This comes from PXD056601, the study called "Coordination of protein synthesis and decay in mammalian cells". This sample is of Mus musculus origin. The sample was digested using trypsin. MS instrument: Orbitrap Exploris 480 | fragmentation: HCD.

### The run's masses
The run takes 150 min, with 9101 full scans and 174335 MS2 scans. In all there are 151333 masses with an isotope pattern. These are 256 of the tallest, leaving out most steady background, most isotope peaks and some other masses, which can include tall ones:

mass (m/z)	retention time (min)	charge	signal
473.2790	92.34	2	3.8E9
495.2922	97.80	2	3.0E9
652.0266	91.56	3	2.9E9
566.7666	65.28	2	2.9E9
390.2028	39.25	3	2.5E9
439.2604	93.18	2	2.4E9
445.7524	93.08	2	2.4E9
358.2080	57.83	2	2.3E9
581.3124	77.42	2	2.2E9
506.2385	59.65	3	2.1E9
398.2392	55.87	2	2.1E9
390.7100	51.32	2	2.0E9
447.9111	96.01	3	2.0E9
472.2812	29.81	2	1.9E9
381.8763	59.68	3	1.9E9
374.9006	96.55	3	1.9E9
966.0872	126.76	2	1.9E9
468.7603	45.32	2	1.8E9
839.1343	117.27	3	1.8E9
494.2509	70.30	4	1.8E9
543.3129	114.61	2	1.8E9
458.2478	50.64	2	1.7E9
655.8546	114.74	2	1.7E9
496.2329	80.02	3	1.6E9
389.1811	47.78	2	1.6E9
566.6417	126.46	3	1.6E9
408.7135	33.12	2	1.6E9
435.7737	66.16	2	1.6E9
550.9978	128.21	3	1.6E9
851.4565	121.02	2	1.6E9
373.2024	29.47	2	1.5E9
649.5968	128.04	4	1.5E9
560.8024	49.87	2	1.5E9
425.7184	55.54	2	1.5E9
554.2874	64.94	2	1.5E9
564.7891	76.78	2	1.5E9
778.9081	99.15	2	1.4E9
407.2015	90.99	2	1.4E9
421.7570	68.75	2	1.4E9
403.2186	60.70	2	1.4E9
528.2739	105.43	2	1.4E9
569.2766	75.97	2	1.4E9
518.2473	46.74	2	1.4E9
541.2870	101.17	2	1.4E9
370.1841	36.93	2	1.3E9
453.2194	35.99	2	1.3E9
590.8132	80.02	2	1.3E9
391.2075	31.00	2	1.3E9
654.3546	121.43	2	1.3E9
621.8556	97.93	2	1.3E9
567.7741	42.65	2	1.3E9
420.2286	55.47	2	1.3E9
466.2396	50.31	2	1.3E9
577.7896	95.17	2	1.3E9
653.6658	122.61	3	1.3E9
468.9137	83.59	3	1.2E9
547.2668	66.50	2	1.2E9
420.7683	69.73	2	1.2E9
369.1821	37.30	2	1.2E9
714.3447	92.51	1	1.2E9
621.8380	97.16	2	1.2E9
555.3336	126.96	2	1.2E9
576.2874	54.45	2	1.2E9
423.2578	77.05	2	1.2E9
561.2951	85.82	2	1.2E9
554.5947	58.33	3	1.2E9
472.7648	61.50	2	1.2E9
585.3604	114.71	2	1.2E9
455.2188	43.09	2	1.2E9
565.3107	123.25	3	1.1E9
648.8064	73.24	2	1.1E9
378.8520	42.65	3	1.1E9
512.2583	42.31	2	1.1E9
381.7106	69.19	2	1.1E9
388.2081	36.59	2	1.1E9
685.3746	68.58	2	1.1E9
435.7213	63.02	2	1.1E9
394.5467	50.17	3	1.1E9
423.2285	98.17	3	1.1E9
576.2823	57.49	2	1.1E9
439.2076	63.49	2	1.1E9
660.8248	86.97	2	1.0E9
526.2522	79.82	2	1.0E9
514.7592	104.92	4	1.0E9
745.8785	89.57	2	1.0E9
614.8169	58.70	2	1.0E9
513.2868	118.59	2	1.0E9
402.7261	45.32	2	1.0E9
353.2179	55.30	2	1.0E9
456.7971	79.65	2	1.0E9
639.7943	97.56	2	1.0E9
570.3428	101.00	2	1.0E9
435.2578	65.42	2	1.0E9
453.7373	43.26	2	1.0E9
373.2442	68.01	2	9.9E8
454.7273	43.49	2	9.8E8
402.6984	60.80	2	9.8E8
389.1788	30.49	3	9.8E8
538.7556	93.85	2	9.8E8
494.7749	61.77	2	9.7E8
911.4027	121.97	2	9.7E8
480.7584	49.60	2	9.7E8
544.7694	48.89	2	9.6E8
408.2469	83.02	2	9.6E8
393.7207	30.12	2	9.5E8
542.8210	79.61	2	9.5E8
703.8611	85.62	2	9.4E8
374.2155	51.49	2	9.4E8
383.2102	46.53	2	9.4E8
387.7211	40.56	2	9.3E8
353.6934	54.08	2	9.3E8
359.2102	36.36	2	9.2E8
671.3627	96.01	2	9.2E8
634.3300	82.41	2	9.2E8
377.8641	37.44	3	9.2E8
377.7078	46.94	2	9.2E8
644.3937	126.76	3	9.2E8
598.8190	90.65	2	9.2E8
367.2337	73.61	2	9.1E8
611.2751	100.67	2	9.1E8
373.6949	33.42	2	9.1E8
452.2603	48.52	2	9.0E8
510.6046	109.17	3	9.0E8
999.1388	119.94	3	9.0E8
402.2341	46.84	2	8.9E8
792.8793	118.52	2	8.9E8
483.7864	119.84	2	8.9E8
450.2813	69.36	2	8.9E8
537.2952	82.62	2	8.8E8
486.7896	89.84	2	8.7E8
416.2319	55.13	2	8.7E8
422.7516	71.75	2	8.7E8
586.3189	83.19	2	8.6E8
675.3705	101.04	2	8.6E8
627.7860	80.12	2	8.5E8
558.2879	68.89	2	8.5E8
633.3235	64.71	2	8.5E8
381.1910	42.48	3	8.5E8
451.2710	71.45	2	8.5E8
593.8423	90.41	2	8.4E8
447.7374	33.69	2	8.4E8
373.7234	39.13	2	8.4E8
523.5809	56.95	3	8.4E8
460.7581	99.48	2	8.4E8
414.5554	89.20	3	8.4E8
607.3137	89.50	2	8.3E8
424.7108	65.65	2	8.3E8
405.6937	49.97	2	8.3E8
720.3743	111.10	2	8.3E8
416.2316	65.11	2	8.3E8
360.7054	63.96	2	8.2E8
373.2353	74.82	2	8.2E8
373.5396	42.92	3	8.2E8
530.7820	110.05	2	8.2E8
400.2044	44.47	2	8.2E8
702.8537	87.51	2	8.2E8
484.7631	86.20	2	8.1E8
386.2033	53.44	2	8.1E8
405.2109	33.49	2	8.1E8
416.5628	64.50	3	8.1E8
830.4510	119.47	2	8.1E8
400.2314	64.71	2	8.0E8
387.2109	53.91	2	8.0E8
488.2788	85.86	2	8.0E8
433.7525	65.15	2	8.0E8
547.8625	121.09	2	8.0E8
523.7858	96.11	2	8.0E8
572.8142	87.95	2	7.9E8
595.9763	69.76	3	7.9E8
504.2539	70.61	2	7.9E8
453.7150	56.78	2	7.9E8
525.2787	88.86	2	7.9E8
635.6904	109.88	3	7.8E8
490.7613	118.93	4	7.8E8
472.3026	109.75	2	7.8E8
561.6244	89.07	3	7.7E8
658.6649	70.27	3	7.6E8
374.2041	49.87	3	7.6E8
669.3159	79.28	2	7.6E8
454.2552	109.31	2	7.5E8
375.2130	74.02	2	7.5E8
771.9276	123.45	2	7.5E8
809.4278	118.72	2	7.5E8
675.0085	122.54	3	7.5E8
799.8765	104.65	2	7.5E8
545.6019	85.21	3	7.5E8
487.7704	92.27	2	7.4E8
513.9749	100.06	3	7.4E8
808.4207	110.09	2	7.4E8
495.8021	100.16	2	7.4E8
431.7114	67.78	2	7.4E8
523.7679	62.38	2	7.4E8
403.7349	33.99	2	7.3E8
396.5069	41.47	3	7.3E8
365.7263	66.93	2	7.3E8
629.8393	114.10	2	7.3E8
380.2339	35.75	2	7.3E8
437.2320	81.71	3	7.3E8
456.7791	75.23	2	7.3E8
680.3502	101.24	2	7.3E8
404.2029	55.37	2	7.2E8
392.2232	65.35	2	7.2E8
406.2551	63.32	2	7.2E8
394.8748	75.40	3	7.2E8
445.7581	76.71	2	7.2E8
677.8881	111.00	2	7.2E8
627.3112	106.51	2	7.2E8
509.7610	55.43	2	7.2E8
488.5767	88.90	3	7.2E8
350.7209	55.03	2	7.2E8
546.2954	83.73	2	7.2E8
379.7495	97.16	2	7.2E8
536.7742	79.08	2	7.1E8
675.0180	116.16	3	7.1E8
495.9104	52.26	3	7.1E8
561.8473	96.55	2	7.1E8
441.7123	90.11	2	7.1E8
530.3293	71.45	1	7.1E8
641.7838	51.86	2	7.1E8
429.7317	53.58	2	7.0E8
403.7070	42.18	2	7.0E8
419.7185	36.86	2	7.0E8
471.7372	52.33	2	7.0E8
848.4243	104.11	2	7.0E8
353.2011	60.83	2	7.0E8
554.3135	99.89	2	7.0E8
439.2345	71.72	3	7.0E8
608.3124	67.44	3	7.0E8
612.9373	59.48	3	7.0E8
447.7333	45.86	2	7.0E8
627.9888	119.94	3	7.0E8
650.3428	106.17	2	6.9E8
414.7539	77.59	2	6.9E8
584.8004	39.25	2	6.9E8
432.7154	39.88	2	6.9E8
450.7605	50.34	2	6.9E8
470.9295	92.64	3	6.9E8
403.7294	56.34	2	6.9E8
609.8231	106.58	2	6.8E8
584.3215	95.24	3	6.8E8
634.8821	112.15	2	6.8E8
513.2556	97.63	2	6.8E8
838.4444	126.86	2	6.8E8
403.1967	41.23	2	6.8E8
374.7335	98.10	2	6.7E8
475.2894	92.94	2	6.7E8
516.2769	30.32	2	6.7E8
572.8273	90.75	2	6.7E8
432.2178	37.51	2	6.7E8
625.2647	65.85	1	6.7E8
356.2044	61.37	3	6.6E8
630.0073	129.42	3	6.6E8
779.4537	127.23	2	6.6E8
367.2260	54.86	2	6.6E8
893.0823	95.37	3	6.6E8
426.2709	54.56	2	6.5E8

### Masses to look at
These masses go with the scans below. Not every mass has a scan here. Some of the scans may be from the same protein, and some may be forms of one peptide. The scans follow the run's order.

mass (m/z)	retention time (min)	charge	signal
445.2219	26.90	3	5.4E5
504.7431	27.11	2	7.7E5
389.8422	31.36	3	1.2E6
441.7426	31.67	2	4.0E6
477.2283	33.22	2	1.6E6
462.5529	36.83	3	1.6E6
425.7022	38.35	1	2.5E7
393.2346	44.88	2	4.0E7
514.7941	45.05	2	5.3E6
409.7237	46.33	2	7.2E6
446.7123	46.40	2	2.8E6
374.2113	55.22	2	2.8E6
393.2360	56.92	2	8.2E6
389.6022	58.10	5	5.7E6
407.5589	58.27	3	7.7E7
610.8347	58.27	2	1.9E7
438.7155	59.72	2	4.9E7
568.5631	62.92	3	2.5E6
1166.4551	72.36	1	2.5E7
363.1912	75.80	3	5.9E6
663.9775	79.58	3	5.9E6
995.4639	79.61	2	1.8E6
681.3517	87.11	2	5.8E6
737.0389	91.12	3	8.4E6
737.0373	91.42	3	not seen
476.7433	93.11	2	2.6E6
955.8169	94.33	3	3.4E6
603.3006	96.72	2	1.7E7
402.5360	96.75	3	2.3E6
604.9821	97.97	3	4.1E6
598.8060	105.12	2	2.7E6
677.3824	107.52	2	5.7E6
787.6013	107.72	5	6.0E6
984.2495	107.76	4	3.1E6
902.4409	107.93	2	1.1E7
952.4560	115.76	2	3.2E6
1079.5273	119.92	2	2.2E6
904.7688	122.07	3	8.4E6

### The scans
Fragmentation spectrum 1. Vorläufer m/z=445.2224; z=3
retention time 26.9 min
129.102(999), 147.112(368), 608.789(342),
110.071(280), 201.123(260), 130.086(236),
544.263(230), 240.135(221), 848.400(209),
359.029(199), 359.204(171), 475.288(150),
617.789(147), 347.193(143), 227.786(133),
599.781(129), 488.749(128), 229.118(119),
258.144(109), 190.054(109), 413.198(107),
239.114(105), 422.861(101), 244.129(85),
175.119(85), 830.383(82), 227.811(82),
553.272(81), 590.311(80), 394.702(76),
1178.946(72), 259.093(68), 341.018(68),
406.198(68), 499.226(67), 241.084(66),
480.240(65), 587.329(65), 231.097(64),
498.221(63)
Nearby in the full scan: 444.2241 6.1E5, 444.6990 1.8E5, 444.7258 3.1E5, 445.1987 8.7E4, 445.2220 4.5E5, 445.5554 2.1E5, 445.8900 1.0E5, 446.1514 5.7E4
Putative peptide: VEEKEEDKAEK (99%)
Fragment assignments: 147.112 y1; 347.193 y3; 475.288 y4; 590.311 y5; 848.400 y7; 488.749 y8²⁺; 553.272 y9²⁺; 617.789 y10²⁺; 229.118 b2; 129.102 y1-H2O; 130.086 y1-NH3; 258.144 y2-H2O; 830.383 y7-H2O; 480.240 y8-NH3²⁺; 544.263 y9-H2O²⁺; 608.789 y10-H2O²⁺; 201.123 a2; 231.097 int. EE-CO; 241.084 int. EE-H2O; 244.129 int. DK; 259.093 int. EE

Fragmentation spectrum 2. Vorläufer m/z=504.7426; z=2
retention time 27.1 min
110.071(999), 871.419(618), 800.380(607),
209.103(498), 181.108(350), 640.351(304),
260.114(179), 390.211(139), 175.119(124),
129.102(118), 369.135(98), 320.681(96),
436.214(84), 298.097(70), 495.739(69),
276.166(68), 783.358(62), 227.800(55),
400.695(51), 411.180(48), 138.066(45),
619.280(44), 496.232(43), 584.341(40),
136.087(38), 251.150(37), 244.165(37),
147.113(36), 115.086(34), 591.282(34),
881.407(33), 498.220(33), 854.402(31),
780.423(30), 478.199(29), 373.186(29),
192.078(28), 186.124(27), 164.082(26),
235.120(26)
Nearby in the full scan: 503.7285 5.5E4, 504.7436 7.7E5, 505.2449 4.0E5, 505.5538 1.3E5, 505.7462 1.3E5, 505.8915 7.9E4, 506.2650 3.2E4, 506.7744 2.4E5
Putative peptide: HAC(+57.02)HLSQR (99%)
Fragment assignments: 175.119 y1; 390.211 y3; 640.351 y5; 320.681 y5²⁺; 800.380 y6; 400.695 y6²⁺; 871.419 y7; 436.214 y7²⁺; 209.103 b2; 369.135 b3; 619.280 b5; 373.186 y3-NH3; 783.358 y6-NH3; 854.402 y7-NH3; 181.108 a2; 591.282 a5; 495.739 precursor-H2O²⁺; 496.232 precursor-NH3²⁺; 251.150 int. HL; 298.097 int. C(+57.02)H; 411.180 int. C(+57.02)HL; 110.071 imm H

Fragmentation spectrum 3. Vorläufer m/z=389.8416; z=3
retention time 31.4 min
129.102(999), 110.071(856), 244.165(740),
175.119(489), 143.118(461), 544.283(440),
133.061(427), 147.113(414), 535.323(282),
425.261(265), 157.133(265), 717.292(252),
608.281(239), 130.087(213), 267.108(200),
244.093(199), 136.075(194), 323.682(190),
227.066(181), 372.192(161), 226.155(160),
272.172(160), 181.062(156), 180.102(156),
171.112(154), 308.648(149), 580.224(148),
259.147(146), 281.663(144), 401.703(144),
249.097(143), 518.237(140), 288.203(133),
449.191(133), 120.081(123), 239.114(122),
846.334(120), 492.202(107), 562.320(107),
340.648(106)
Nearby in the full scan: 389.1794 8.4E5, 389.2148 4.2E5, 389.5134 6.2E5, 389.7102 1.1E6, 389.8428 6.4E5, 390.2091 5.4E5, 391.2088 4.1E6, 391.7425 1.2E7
Putative peptide: AIHEHMNC(+57.02)R (99%)
Fragment assignments: 175.119 y1; 449.191 y3; 580.224 y4; 717.292 y5; 846.334 y6; 492.202 y7²⁺; 157.133 a2; 110.071 imm H

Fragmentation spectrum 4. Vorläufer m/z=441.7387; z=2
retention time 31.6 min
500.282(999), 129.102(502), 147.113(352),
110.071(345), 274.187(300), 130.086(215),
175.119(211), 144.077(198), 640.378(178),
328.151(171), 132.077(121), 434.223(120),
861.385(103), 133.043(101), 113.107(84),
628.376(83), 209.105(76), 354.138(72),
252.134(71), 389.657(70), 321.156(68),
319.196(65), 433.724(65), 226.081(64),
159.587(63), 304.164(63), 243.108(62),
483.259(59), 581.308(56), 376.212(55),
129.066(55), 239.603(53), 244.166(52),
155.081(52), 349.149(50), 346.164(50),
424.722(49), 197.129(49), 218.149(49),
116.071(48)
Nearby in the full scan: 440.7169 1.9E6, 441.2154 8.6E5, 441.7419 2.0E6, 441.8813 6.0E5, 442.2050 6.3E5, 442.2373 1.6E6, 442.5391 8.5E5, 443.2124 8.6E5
Putative peptide: STLHEAPK (90%)
Fragment assignments: 147.113 y1; 244.166 y2; 581.308 y5; 129.102 y1-H2O; 130.086 y1-NH3; 110.071 imm H

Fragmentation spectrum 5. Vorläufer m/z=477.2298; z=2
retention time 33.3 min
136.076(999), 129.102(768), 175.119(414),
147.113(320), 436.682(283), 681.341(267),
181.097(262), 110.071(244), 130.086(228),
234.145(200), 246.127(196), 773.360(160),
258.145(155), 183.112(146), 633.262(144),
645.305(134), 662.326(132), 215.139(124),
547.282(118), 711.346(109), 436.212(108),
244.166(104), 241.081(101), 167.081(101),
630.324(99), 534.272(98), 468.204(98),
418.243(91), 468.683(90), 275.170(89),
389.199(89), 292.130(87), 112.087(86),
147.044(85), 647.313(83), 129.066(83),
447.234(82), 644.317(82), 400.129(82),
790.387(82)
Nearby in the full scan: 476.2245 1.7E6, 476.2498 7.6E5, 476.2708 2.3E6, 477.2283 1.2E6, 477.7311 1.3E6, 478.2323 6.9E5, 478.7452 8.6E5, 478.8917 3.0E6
Putative peptide: YQQC(+57.02)VQK (99%)
Fragment assignments: 147.113 y1; 275.170 y2; 534.272 y4; 662.326 y5; 790.387 y6; 292.130 b2; 129.102 y1-H2O; 130.086 y1-NH3; 258.145 y2-NH3; 645.305 y5-NH3; 773.360 y6-NH3; 136.076 imm Y

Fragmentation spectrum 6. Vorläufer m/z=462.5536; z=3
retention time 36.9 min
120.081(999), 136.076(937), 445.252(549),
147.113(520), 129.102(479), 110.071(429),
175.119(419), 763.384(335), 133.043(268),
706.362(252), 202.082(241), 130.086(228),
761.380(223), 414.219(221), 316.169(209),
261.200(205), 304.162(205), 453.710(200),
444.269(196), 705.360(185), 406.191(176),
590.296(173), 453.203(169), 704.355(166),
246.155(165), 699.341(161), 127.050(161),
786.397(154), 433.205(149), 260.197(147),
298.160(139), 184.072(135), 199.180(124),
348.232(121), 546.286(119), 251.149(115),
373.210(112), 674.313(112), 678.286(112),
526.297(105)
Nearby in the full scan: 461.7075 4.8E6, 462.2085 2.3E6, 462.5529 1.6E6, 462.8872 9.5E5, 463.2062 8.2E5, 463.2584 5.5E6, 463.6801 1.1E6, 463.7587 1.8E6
Putative peptide: FNGGHSPTQSPEK (90%)
Fragment assignments: 147.113 y1; 373.210 y3; 786.397 y7; 129.102 y1-H2O; 130.086 y1-NH3; 110.071 imm H; 120.081 imm F
Probable co-eluting peptide: C(+57.02)GGTLEER/2 at m/z 461.21, with 175.119 y1; 304.162 y2; 433.205 y3; 546.286 y4; 704.355 y6; 761.380 y7

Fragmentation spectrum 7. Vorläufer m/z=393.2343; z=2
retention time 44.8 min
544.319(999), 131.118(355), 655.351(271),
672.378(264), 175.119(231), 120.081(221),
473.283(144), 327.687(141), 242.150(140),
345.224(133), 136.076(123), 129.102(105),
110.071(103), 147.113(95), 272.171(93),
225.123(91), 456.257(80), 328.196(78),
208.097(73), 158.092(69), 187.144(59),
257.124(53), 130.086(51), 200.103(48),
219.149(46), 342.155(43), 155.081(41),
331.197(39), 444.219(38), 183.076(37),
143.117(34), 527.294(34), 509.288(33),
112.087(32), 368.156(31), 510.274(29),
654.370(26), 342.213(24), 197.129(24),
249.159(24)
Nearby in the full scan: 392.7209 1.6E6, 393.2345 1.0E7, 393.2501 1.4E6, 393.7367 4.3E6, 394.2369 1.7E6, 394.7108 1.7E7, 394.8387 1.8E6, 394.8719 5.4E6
Putative peptide: LQAQGIR (98%)
Fragment assignments: 175.119 y1; 345.224 y3; 473.283 y4; 544.319 y5; 672.378 y6; 242.150 b2; 158.092 y1-NH3; 328.196 y3-NH3; 456.257 y4-NH3; 527.294 y5-NH3; 655.351 y6-NH3; 225.123 b2-NH3; 200.103 int. QA; 257.124 int. AQG; 112.087 imm R-NH3

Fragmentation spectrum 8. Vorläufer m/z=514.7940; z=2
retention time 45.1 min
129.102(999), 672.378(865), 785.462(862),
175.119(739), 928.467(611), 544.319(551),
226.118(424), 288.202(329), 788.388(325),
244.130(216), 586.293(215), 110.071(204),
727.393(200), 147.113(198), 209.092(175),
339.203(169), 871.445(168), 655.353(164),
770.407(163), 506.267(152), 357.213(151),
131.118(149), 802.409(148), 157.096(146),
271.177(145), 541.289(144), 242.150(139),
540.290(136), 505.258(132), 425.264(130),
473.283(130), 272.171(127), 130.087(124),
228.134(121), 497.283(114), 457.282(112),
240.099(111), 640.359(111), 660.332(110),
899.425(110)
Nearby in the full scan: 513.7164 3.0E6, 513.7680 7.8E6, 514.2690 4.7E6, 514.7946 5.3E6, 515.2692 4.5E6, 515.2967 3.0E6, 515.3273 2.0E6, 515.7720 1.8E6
Against scan 7, the neutral mass is about 243.12 Da heavier. Shared peaks include that scan's y1, y4, y5 and y6.
Putative peptide: DKLQAQGIR (99%)
Fragment assignments: 175.119 y1; 288.202 y2; 473.283 y4; 544.319 y5; 672.378 y6; 785.462 y7; 457.282 y8²⁺; 244.130 b2; 357.213 b3; 271.177 y2-NH3; 655.353 y6-NH3; 226.118 b2-H2O; 339.203 b3-H2O; 242.150 int. LQ

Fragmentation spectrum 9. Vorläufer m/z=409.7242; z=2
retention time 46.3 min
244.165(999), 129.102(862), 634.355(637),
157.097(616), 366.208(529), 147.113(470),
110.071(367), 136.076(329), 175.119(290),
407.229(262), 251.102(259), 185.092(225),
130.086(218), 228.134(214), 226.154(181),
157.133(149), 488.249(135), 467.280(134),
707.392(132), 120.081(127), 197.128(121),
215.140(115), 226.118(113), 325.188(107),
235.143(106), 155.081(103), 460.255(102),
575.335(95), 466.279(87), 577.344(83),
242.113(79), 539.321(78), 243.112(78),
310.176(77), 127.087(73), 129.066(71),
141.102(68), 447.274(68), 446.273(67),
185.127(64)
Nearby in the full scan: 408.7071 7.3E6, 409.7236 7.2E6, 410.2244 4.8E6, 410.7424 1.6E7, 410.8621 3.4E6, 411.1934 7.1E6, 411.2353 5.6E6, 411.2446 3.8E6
Putative peptide: SPGAVYPK (99%)
Fragment assignments: 147.113 y1; 244.165 y2; 407.229 y3; 634.355 y6; 366.208 y7²⁺; 185.092 b2; 242.113 b3; 129.102 y1-H2O; 130.086 y1-NH3; 226.154 y2-H2O; 157.097 a2; 127.087 int. PG-CO; 129.066 int. GA; 155.081 int. PG; 226.118 int. PGA; 228.134 int. GAV; 325.188 int. PGAV; 488.249 int. PGAVY; 136.076 imm Y

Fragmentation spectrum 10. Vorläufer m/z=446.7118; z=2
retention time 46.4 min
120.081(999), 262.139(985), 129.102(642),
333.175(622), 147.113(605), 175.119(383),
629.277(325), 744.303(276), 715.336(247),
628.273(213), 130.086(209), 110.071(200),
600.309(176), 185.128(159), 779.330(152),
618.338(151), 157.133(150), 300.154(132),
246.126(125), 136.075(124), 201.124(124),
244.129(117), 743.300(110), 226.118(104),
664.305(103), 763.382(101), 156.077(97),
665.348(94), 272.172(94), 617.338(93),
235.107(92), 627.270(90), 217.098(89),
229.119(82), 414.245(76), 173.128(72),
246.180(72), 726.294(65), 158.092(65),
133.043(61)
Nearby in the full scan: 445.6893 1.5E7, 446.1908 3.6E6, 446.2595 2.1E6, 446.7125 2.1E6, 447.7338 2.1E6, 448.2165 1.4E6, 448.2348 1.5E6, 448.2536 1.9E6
Putative peptide: IDADM(+15.99)VGR (90%)
Fragment assignments: 175.119 y1; 664.305 y6; 779.330 y7; 229.119 b2; 300.154 b3; 158.092 y1-NH3; 414.245 y4-CH4SO; 600.309 y6-CH4SO; 715.336 y7-CH4SO; 201.124 a2

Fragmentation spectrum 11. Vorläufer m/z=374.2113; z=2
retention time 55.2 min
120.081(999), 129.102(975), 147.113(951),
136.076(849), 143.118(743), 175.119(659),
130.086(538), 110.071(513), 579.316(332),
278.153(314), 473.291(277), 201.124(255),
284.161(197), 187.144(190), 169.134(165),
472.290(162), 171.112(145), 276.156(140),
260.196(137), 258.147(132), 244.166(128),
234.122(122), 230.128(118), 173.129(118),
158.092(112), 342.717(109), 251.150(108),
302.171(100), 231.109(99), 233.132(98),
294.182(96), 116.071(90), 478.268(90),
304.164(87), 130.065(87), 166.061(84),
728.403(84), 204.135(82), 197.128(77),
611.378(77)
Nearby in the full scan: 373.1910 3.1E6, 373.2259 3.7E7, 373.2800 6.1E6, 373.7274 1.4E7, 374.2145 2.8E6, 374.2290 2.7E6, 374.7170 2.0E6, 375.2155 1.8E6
Putative peptide: unassigned

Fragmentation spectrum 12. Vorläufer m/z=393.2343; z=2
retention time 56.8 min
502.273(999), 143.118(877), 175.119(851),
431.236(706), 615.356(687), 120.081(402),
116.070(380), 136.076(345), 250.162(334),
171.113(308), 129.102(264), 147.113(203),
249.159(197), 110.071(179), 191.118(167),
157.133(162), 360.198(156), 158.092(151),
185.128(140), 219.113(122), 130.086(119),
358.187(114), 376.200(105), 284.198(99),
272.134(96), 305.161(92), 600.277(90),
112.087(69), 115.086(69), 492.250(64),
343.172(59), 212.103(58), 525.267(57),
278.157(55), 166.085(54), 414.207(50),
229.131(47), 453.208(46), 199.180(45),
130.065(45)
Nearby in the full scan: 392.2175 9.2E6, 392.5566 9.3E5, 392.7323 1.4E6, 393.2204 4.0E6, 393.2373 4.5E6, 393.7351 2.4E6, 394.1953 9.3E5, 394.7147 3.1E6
Putative peptide: GILAAANR (99%)
Fragment assignments: 175.119 y1; 360.198 y3; 431.236 y4; 502.273 y5; 615.356 y6; 171.113 b2; 284.198 b3; 158.092 y1-NH3; 272.134 y2-NH3; 343.172 y3-NH3; 414.207 y4-NH3; 143.118 a2; 157.133 int. LA-CO; 185.128 int. LA; 112.087 imm R-NH3

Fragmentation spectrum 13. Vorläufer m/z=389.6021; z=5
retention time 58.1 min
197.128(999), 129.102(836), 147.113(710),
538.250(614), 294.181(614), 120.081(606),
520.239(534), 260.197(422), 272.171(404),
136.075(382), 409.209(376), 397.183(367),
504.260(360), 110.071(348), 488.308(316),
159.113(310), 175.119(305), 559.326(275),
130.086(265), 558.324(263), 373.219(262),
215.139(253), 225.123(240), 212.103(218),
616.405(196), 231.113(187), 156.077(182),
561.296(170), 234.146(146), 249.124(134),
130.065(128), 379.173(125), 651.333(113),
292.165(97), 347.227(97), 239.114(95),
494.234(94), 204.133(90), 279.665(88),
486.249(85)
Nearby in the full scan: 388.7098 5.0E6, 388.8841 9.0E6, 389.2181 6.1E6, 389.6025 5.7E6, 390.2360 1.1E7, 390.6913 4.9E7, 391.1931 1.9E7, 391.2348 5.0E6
Putative peptide: SVAPTGHLHTVEFHQQR (50%)
Fragment assignments: 175.119 y1; 159.113 a2; 110.071 imm H; 120.081 imm F
Probable co-eluting peptide: THSAPLPNISK/3 at m/z 388.88, with 147.113 y1; 234.146 y2; 239.114 b2; 347.227 y3; 397.183 b4; 494.234 b5; 558.324 y5

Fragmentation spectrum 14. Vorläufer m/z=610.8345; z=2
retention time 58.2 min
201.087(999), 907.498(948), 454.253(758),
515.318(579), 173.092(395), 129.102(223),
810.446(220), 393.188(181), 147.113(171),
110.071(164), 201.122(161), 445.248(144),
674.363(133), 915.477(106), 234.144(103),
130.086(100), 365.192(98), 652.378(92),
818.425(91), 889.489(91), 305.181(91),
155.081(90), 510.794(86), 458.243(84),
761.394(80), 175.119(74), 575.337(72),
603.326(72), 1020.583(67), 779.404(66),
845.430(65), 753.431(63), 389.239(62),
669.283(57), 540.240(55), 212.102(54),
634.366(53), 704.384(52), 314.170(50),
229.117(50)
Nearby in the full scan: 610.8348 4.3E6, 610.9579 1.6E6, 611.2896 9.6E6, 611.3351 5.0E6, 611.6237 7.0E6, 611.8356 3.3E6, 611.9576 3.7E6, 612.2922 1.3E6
Putative peptide: AELPGTHPLASK (99%)
Fragment assignments: 147.113 y1; 234.144 y2; 305.181 y3; 515.318 y5; 652.378 y6; 753.431 y7; 810.446 y8; 907.498 y9; 454.253 y9²⁺; 1020.583 y10; 510.794 y10²⁺; 201.087 b2; 314.170 b3; 129.102 y1-H2O; 130.086 y1-NH3; 634.366 y6-H2O; 889.489 y9-H2O; 445.248 y9-H2O²⁺; 173.092 a2; 155.081 int. PG; 393.188 int. PGTH; 603.326 int. PGTHPL; 110.071 imm H
Probable co-eluting peptide: ENDKAEETPNESVLEK/3 at m/z 611.29, with 389.239 y3; 575.337 y5; 704.384 y6; 818.425 y7; 915.477 y8

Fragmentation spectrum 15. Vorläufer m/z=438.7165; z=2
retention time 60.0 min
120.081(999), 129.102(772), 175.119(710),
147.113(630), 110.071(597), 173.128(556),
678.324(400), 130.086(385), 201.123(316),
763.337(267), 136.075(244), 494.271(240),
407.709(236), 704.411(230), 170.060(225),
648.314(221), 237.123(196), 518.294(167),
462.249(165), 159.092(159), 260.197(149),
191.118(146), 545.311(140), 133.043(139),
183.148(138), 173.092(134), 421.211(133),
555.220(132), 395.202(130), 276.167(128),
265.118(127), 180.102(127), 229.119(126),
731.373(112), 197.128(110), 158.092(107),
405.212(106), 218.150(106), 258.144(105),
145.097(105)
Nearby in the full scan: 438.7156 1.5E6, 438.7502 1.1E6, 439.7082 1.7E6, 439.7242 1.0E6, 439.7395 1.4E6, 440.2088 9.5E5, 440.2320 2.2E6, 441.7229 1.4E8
Relative to scan 10, the neutral mass is about 15.99 Da lighter. Recurring here: scan 10's b2 and y1. Moved by the same mass: that scan's y6 to 648.314, y7 to 763.337.
Putative peptide: IDADMVGR (90%); else LDDMINR (5%)
The evidence is split between these peptides.
Fragment assignments (top candidate): 175.119 y1; 462.249 y4; 648.314 y6; 763.337 y7; 229.119 b2; 158.092 y1-NH3; 201.123 a2

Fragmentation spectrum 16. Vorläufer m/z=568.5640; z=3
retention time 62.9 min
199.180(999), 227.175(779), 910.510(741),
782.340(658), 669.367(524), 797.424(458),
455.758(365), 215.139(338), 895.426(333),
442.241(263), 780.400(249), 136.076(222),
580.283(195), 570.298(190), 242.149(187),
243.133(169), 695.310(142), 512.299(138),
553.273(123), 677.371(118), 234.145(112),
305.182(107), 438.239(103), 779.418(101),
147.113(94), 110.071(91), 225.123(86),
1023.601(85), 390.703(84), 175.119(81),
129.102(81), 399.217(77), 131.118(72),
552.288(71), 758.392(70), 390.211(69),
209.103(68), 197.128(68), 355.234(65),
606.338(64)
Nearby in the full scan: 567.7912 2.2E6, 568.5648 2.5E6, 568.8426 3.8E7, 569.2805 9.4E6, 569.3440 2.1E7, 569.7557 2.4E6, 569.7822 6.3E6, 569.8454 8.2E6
Putative peptide: YENGC(+57.02)AYFHEEER (60%)
Fragment assignments: 175.119 y1; 110.071 imm H; 136.076 imm Y

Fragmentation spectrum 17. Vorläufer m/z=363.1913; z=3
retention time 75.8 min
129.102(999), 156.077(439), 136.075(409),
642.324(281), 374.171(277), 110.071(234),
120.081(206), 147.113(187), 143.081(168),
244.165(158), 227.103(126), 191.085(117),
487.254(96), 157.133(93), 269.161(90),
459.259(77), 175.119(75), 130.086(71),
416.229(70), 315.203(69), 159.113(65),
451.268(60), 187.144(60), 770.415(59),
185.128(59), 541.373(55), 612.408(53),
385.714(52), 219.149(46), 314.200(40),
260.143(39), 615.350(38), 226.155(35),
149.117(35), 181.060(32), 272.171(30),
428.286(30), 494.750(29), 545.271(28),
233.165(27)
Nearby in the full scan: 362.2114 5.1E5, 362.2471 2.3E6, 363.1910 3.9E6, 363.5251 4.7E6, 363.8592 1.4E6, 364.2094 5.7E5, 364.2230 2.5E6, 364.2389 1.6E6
Putative peptide: VSMKPEFLH (99%)
Fragment assignments: 156.077 y1; 269.161 y2; 416.229 y3; 545.271 y4; 642.324 y5; 770.415 y6; 385.714 y6²⁺; 494.750 y8²⁺; 159.113 a2; 374.171 int. PEF; 487.254 int. PEFL; 110.071 imm H; 120.081 imm F

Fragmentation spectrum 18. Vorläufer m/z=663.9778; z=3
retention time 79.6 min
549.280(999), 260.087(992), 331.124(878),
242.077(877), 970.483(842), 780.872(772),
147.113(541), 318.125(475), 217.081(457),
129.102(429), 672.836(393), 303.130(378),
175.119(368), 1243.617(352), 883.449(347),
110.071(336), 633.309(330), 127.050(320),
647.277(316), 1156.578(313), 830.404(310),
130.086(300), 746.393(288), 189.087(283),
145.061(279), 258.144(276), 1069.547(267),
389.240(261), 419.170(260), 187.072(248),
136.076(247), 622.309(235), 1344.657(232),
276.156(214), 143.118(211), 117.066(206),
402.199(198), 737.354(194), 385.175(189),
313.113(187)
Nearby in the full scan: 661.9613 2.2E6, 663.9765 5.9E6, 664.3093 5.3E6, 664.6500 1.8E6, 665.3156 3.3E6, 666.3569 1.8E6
Putative peptide: GSDAVSETSSVSHIEDLEK (99%)
Fragment assignments: 147.113 y1; 276.156 y2; 389.240 y3; 633.309 y5; 746.393 y6; 883.449 y7; 970.483 y8; 1069.547 y9; 1156.578 y10; 1243.617 y11; 622.309 y11²⁺; 1344.657 y12; 672.836 y12²⁺; 737.354 y13²⁺; 780.872 y14²⁺; 830.404 y15²⁺; 145.061 b2; 260.087 b3; 331.124 b4; 129.102 y1-H2O; 130.086 y1-NH3; 258.144 y2-H2O; 127.050 b2-H2O; 242.077 b3-H2O; 313.113 b4-H2O; 117.066 a2; 303.130 a4; 187.072 int. DA; 189.087 int. TS; 217.081 int. SE; 110.071 imm H

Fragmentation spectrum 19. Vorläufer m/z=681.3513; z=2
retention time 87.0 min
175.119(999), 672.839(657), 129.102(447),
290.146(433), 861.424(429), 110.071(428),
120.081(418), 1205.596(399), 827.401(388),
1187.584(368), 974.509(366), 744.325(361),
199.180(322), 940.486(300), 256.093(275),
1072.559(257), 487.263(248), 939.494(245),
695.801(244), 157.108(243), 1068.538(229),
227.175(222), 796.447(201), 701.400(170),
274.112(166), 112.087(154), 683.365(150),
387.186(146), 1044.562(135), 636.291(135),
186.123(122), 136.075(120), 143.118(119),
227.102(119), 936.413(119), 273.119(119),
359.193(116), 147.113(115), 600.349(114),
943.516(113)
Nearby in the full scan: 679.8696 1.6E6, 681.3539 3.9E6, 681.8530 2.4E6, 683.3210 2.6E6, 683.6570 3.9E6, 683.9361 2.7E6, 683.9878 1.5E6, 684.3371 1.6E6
Putative peptide: RHEFLIFEDR (99%)
Fragment assignments: 175.119 y1; 290.146 y2; 939.494 y7; 1068.538 y8; 1205.596 y9; 683.365 b5; 796.447 b6; 943.516 b7; 1072.559 b8; 1187.584 b9; 157.108 y1-H2O; 273.119 y2-NH3; 1044.562 a8; 672.839 precursor-NH3²⁺; 199.180 int. LI-CO; 227.175 int. LI; 110.071 imm H; 112.087 imm R-NH3; 120.081 imm F

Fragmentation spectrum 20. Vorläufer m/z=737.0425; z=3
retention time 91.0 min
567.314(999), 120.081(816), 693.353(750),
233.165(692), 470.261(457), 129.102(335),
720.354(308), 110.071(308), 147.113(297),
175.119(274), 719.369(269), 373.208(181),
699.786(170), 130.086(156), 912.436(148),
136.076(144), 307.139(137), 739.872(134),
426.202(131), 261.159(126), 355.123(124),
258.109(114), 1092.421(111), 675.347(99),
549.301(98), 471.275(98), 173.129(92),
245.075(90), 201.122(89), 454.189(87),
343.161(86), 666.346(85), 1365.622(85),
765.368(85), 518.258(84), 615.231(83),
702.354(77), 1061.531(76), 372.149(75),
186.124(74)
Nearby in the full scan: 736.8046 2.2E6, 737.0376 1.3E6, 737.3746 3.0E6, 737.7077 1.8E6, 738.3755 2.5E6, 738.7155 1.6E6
Putative peptide: FIQENVFSAANHNGLPPPEK (90%)
Fragment assignments: 147.113 y1; 373.208 y3; 470.261 y4; 567.314 y5; 739.872 y14²⁺; 261.159 b2; 518.258 b4; 129.102 y1-H2O; 130.086 y1-NH3; 549.301 y5-H2O; 233.165 a2; 258.109 int. QE; 343.161 int. ENV; 372.149 int. QEN; 110.071 imm H; 120.081 imm F

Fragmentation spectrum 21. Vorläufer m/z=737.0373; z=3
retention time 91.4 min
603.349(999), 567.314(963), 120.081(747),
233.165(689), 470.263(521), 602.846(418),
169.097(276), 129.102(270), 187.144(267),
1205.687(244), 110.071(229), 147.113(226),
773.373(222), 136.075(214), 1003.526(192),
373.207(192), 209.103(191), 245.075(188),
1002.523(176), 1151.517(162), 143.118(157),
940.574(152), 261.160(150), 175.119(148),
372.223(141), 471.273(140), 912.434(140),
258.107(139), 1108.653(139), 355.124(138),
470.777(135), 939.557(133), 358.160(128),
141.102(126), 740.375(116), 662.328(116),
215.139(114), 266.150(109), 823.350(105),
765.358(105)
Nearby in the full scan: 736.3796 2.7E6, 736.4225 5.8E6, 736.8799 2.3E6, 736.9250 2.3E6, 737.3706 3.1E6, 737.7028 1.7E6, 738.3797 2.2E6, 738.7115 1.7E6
The same precursor as scan 20 and at about the same time. Recurring here: scan 20's b2, y1, y3, y4 and y5.
Putative peptide: FIQENVFSAANHNGLPPPEK (90%)
Fragment assignments: 147.113 y1; 373.207 y3; 470.263 y4; 567.314 y5; 261.160 b2; 765.358 b14²⁺; 129.102 y1-H2O; 233.165 a2; 110.071 imm H; 120.081 imm F

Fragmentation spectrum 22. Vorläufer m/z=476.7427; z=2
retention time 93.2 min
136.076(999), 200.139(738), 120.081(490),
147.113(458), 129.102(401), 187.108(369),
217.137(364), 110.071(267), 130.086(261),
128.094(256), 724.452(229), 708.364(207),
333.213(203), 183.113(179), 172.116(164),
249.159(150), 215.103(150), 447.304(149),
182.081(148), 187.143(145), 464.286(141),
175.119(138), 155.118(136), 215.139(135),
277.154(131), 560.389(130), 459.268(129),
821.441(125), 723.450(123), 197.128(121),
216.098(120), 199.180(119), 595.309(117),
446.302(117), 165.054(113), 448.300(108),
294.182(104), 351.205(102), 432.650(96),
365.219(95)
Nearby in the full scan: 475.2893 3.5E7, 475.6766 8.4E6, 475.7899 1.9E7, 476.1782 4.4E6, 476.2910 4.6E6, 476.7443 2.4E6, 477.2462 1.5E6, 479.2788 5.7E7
Putative peptide: MLEDLGFK (99%)
Fragment assignments: 147.113 y1; 294.182 y2; 351.205 y3; 464.286 y4; 708.364 y6; 821.441 y7; 129.102 y1-H2O; 130.086 y1-NH3; 277.154 y2-NH3; 217.137 a2; 120.081 imm F

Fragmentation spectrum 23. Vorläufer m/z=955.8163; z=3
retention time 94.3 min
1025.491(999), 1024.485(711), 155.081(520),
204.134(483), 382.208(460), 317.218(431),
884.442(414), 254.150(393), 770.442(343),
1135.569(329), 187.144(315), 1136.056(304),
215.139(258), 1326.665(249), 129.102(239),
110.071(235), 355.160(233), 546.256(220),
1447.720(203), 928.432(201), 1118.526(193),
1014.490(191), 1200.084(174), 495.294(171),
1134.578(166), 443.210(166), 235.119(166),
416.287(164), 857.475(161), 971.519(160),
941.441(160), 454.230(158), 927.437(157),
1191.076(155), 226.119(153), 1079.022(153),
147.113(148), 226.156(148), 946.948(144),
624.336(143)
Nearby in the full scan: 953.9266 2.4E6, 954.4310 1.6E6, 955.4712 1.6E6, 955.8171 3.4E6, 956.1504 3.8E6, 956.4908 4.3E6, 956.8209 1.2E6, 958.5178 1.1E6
Putative peptide: LTPGVQLETGGDHLGQQYNSPQEVIGK (99%)
Fragment assignments: 147.113 y1; 204.134 y2; 317.218 y3; 416.287 y4; 770.442 y7; 857.475 y8; 971.519 y9; 1134.578 y10; 1447.720 y13; 1014.490 y19²⁺; 1079.022 y20²⁺; 1135.569 y21²⁺; 884.442 y25³⁺; 215.139 b2; 129.102 y1-H2O; 1191.076 y22-NH3²⁺; 187.144 a2; 254.150 int. PGV; 355.160 int. PQE; 382.208 int. PGVQ; 454.230 int. PQEV; 495.294 int. PGVQL; 624.336 int. PGVQLE; 110.071 imm H

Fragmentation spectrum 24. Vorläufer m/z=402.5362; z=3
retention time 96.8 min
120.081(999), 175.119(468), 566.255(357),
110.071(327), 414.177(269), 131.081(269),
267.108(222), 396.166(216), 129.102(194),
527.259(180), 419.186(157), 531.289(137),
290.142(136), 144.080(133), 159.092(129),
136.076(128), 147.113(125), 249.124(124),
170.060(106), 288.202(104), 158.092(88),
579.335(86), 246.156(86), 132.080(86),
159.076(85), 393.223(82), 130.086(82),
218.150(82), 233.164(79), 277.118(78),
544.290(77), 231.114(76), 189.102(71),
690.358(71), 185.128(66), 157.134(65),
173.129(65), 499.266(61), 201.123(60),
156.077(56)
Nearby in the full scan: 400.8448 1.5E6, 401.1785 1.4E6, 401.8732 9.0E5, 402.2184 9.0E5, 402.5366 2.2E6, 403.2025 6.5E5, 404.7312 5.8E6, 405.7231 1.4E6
Relative to scan 19, this peptide measures about 156.10 Da lighter. Recurring here: that scan's y1 and y2. Shifted by that mass: scan 19's b5 to 527.259 (b4 here).
Putative peptide: HEFLIFEDR (99%)
Fragment assignments: 175.119 y1; 290.142 y2; 419.186 y3; 566.255 y4; 267.108 b2; 414.177 b3; 527.259 b4; 158.092 y1-NH3; 396.166 b3-H2O; 499.266 a4; 249.124 int. EF-CO; 277.118 int. EF; 110.071 imm H; 120.081 imm F

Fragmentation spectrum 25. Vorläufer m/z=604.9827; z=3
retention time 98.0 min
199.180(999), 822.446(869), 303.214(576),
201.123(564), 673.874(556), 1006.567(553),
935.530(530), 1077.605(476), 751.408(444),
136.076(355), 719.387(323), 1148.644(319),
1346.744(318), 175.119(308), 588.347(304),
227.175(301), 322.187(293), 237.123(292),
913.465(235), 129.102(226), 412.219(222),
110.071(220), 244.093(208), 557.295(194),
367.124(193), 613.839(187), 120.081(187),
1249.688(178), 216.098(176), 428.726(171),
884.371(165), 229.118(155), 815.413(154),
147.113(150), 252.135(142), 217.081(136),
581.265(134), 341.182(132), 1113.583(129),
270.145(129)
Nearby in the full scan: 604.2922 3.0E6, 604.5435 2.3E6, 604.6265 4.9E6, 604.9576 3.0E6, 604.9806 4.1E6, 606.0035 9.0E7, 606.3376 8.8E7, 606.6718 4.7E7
Putative peptide: EGDTAILSLGHGSMVAVR (90%)
Fragment assignments: 175.119 y1; 719.387 y7; 428.726 y8²⁺; 913.465 y9; 1113.583 y11; 557.295 y11²⁺; 613.839 y12²⁺; 110.071 imm H

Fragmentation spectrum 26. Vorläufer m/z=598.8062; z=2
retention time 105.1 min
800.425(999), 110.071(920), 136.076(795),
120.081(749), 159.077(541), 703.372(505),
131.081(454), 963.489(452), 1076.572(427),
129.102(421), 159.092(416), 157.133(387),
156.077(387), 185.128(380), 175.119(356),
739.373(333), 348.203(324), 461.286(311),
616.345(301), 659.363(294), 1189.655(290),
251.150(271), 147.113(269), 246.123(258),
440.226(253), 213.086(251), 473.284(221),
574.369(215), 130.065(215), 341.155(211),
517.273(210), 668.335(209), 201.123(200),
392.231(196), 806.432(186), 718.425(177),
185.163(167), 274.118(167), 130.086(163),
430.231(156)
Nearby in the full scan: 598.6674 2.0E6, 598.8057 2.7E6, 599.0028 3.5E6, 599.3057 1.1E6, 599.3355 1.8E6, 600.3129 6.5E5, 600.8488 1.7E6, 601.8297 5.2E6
Putative peptide: IASWADIVNAH (99%)
Fragment assignments: 156.077 y1; 341.155 y3; 440.226 y4; 668.335 y6; 739.373 y7; 185.128 b2; 157.133 a2; 110.071 imm H; 159.092 imm W

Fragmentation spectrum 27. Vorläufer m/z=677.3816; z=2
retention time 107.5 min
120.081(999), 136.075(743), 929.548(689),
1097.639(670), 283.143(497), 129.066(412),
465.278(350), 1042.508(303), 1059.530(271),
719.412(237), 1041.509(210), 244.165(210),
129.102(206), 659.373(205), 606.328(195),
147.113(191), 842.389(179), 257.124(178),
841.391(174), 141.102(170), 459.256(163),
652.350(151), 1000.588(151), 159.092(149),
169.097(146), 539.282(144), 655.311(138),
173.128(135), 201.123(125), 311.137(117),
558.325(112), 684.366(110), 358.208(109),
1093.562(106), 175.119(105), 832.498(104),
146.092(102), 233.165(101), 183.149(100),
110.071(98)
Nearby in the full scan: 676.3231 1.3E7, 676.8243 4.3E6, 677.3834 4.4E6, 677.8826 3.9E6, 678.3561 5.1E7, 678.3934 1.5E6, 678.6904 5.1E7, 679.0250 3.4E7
Putative peptide: GAQPAPLLC(+57.02)SVLK (99%)
Fragment assignments: 147.113 y1; 606.328 y5; 719.412 y6; 832.498 y7; 929.548 y8; 465.278 y8²⁺; 1000.588 y9; 1097.639 y10; 129.066 b2; 257.124 b3; 129.102 y1-H2O; 652.350 int. PAPLLC(+57.02)

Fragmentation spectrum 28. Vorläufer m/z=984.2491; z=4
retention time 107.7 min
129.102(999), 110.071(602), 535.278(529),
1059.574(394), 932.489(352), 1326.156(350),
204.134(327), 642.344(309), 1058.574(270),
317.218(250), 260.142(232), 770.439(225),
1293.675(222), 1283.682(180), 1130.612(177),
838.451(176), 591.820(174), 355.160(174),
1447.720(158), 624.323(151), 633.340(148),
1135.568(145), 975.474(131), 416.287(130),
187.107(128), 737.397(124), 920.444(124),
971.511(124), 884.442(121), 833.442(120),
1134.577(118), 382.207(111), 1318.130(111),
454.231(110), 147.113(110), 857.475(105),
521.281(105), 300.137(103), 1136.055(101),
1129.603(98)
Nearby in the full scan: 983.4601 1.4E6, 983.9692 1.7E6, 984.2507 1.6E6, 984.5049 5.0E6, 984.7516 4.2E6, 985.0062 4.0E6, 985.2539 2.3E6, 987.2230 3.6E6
Compared with scan 23, the neutral mass is about 1068.54 Da heavier. The peaks in common include scan 23's y3, y4, y7, y8, y9, y10, y13 and y25³⁺. Shifted by that mass: scan 23's b2 to 1283.682 (b11 here).
Putative peptide: VSMKPEFLHLTPGVQLETGGDHLGQQYNSPQEVIGK (90%)
Fragment assignments: 147.113 y1; 204.134 y2; 317.218 y3; 416.287 y4; 770.439 y7; 857.475 y8; 971.511 y9; 1134.577 y10; 1447.720 y13; 1326.156 y25²⁺; 884.442 y25³⁺; 187.107 b2; 932.489 b8; 535.278 b9²⁺; 591.820 b10²⁺; 1283.682 b11; 642.344 b11²⁺; 129.102 y1-H2O; 300.137 b3-H2O; 633.340 b11-H2O²⁺; 260.142 int. MK; 355.160 int. PQE; 382.207 int. PGVQ; 454.231 int. PQEV; 737.397 int. PEFLHL; 110.071 imm H

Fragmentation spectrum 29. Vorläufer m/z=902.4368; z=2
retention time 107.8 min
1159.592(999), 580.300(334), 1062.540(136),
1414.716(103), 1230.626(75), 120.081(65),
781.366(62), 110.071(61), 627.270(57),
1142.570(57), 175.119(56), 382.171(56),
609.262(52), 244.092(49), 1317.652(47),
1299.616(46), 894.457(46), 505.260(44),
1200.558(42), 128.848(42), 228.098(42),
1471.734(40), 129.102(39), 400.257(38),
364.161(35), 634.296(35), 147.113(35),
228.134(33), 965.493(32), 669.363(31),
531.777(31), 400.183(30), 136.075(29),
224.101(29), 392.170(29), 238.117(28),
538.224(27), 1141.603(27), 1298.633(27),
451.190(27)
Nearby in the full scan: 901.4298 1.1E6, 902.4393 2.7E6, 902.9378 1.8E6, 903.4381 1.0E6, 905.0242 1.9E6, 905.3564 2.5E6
Putative peptide: SSASGPSAPPALFELC(+57.02)GR (99%)
Fragment assignments: 175.119 y1; 392.170 y3; 505.260 y4; 634.296 y5; 781.366 y6; 894.457 y7; 965.493 y8; 1062.540 y9; 531.777 y9²⁺; 1159.592 y10; 580.300 y10²⁺; 1230.626 y11; 1317.652 y12; 1414.716 y13; 1471.734 y14; 1299.616 b14; 1142.570 y10-NH3; 228.098 b3-H2O; 627.270 b8-H2O; 120.081 imm F

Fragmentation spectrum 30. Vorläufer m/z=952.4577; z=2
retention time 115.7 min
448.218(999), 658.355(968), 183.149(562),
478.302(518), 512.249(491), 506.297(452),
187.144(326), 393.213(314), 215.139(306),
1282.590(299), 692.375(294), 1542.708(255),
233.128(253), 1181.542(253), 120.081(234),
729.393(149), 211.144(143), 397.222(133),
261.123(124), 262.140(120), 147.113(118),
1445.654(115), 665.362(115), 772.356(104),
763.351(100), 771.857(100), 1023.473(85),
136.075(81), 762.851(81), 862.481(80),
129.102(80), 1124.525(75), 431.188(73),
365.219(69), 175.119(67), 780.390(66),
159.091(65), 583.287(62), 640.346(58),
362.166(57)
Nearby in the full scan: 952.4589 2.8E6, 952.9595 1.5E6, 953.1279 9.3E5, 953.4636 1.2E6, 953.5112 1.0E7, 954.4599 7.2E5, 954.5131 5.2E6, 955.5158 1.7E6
Putative peptide: TLFPYTGTNEDELTFR (99%)
Fragment assignments: 175.119 y1; 665.362 y5; 1023.473 y8; 1181.542 y10; 1282.590 y11; 1445.654 y12; 1542.708 y13; 771.857 y13²⁺; 215.139 b2; 780.390 b7; 1124.525 b10; 762.851 y13-H2O²⁺; 187.144 a2; 120.081 imm F; 136.075 imm Y; 763.351 y13-H2O²⁺ isotope; 772.356 y13²⁺ isotope

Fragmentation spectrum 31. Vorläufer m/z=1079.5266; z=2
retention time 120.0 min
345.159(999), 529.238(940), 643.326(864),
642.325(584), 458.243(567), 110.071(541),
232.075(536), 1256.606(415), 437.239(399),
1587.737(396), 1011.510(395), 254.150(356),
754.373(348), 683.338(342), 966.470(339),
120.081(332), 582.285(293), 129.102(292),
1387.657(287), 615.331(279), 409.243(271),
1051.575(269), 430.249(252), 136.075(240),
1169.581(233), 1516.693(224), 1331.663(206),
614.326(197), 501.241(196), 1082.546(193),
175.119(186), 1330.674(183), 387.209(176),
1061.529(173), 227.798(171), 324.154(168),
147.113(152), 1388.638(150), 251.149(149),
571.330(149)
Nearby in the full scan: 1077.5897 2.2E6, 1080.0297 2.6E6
Putative peptide: AC(+57.02)LLIAEMSSAGSLATGNYTK (99%)
Fragment assignments: 147.113 y1; 582.285 y5; 683.338 y6; 754.373 y7; 1011.510 y10; 1082.546 y11; 1169.581 y12; 1256.606 y13; 1387.657 y14; 1516.693 y15; 1587.737 y16; 232.075 b2; 345.159 b3; 458.243 b4; 571.330 b5; 129.102 y1-H2O; 430.249 a4; 387.209 int. C(+57.02)LL; 136.075 imm Y

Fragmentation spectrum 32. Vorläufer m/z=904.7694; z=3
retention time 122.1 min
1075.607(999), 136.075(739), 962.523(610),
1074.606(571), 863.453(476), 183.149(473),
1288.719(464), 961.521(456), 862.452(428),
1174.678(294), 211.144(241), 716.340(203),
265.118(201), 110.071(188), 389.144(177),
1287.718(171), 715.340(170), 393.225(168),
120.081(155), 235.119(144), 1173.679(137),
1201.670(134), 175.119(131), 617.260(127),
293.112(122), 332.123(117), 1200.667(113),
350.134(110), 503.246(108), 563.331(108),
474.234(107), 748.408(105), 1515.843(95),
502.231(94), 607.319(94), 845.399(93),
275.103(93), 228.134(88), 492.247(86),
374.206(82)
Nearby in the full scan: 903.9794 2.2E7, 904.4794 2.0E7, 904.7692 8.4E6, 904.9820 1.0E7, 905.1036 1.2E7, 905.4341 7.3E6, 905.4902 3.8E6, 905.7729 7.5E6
Putative peptide: AKEYC(+57.02)RTLFPYTGTNEDELTFR as its M+1 isotope (45%)
Fragment assignments: 175.119 y1; 845.399 y14²⁺; 492.247 b4; 715.340 b11²⁺; 474.234 b4-H2O; 503.246 b8-NH3²⁺; 120.081 imm F; 136.075 imm Y

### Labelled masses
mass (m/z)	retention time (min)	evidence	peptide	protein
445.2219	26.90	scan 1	VEEKEEDKAEK	Ncor1
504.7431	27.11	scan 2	HAC(+57.02)HLSQR	Pdxdc1
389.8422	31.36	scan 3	AIHEHMNC(+57.02)R	Rbck1
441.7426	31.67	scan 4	STLHEAPK	Ncor1
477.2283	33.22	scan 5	YQQC(+57.02)VQK	Triap1
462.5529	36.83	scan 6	FNGGHSPTQSPEK	Cd2ap
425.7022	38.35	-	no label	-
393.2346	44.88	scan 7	LQAQGIR	Umps
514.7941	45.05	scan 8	DKLQAQGIR	Umps
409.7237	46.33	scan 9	SPGAVYPK	Cd2ap
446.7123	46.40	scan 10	IDADM(+15.99)VGR	Umps
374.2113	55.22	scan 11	no label	-
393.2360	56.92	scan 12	GILAAANR	Umps
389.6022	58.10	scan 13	SVAPTGHLHTVEFHQQR (only a guess)	Trmt61a, if the peptide is right
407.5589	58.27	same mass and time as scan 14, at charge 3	AELPGTHPLASK	Umps
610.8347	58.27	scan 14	AELPGTHPLASK	Umps
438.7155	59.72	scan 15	IDADMVGR	Umps
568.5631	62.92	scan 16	YENGC(+57.02)AYFHEEER (uncertain)	Pdxdc1, if the peptide is right
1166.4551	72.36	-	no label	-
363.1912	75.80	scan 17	VSMKPEFLH	Umps
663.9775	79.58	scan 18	GSDAVSETSSVSHIEDLEK	Pdxdc1
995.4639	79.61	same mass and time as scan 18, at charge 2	GSDAVSETSSVSHIEDLEK	Pdxdc1
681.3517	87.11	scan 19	RHEFLIFEDR	Umps
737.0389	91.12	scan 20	FIQENVFSAANHNGLPPPEK	Umps
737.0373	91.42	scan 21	FIQENVFSAANHNGLPPPEK	Umps
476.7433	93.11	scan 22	MLEDLGFK	Rbck1
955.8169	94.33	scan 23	LTPGVQLETGGDHLGQQYNSPQEVIGK	Umps
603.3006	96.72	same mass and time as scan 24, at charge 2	HEFLIFEDR	Umps
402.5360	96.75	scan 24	HEFLIFEDR	Umps
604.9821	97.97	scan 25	EGDTAILSLGHGSMVAVR	Trmt61a
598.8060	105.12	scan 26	IASWADIVNAH	Umps
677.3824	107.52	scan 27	GAQPAPLLC(+57.02)SVLK	Lrrc41
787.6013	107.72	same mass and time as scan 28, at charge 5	VSMKPEFLHLTPGVQLETGGDHLGQQYNSPQEVIGK	Umps
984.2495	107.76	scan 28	VSMKPEFLHLTPGVQLETGGDHLGQQYNSPQEVIGK	Umps
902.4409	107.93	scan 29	SSASGPSAPPALFELC(+57.02)GR	Lrrc41
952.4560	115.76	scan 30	TLFPYTGTNEDELTFR	Cd2ap
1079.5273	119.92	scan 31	AC(+57.02)LLIAEMSSAGSLATGNYTK	Umps
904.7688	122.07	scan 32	AKEYC(+57.02)RTLFPYTGTNEDELTFR as its M+1 isotope (only a guess)	Cd2ap, if the peptide is right

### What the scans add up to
- Scans 1 and 4: 2 peptides of Nuclear receptor corepressor 1 (Ncor1, Q60974). These scans cover residues 514-524 and 1470-1477 of its 2453 residues.
- Scans 2 and 18: 2 peptides of Pyridoxal-dependent decarboxylase domain-containing protein 1 (Pdxdc1, Q99K01). These scans cover residues 359-366 and 713-731 of its 787 residues. Scan 16 may belong here too.
- Scans 3 and 22: 2 peptides of RanBP-type and C3HC4-type zinc finger-containing protein 1 (Rbck1, Q9WUB0). These scans cover residues 151-158 and 402-410 of its 508 residues.
- Scans 6, 9 and 30: 3 peptides of CD2-associated protein (Cd2ap, Q9JLQ0). These scans cover residues 276-291, 404-411 and 505-517 of its 637 residues. Scan 32 may belong here too.
- Scans 7, 8, 10, 12, 14, 15, 17, 19, 20, 21, 23, 24, 26, 28 and 31: 13 peptides of Uridine 5'-monophosphate synthase (Umps, P13439). These scans cover residues 161-169, 189-196, 200-219, 231-242, 304-313, 333-343, 364-384, 406-441 and 452-459 of its 481 residues.
- Scans 27 and 29: 2 peptides of Leucine-rich repeat-containing protein 41 (Lrrc41, Q8K1C9). These scans cover residues 35-52 and 594-606 of its 807 residues.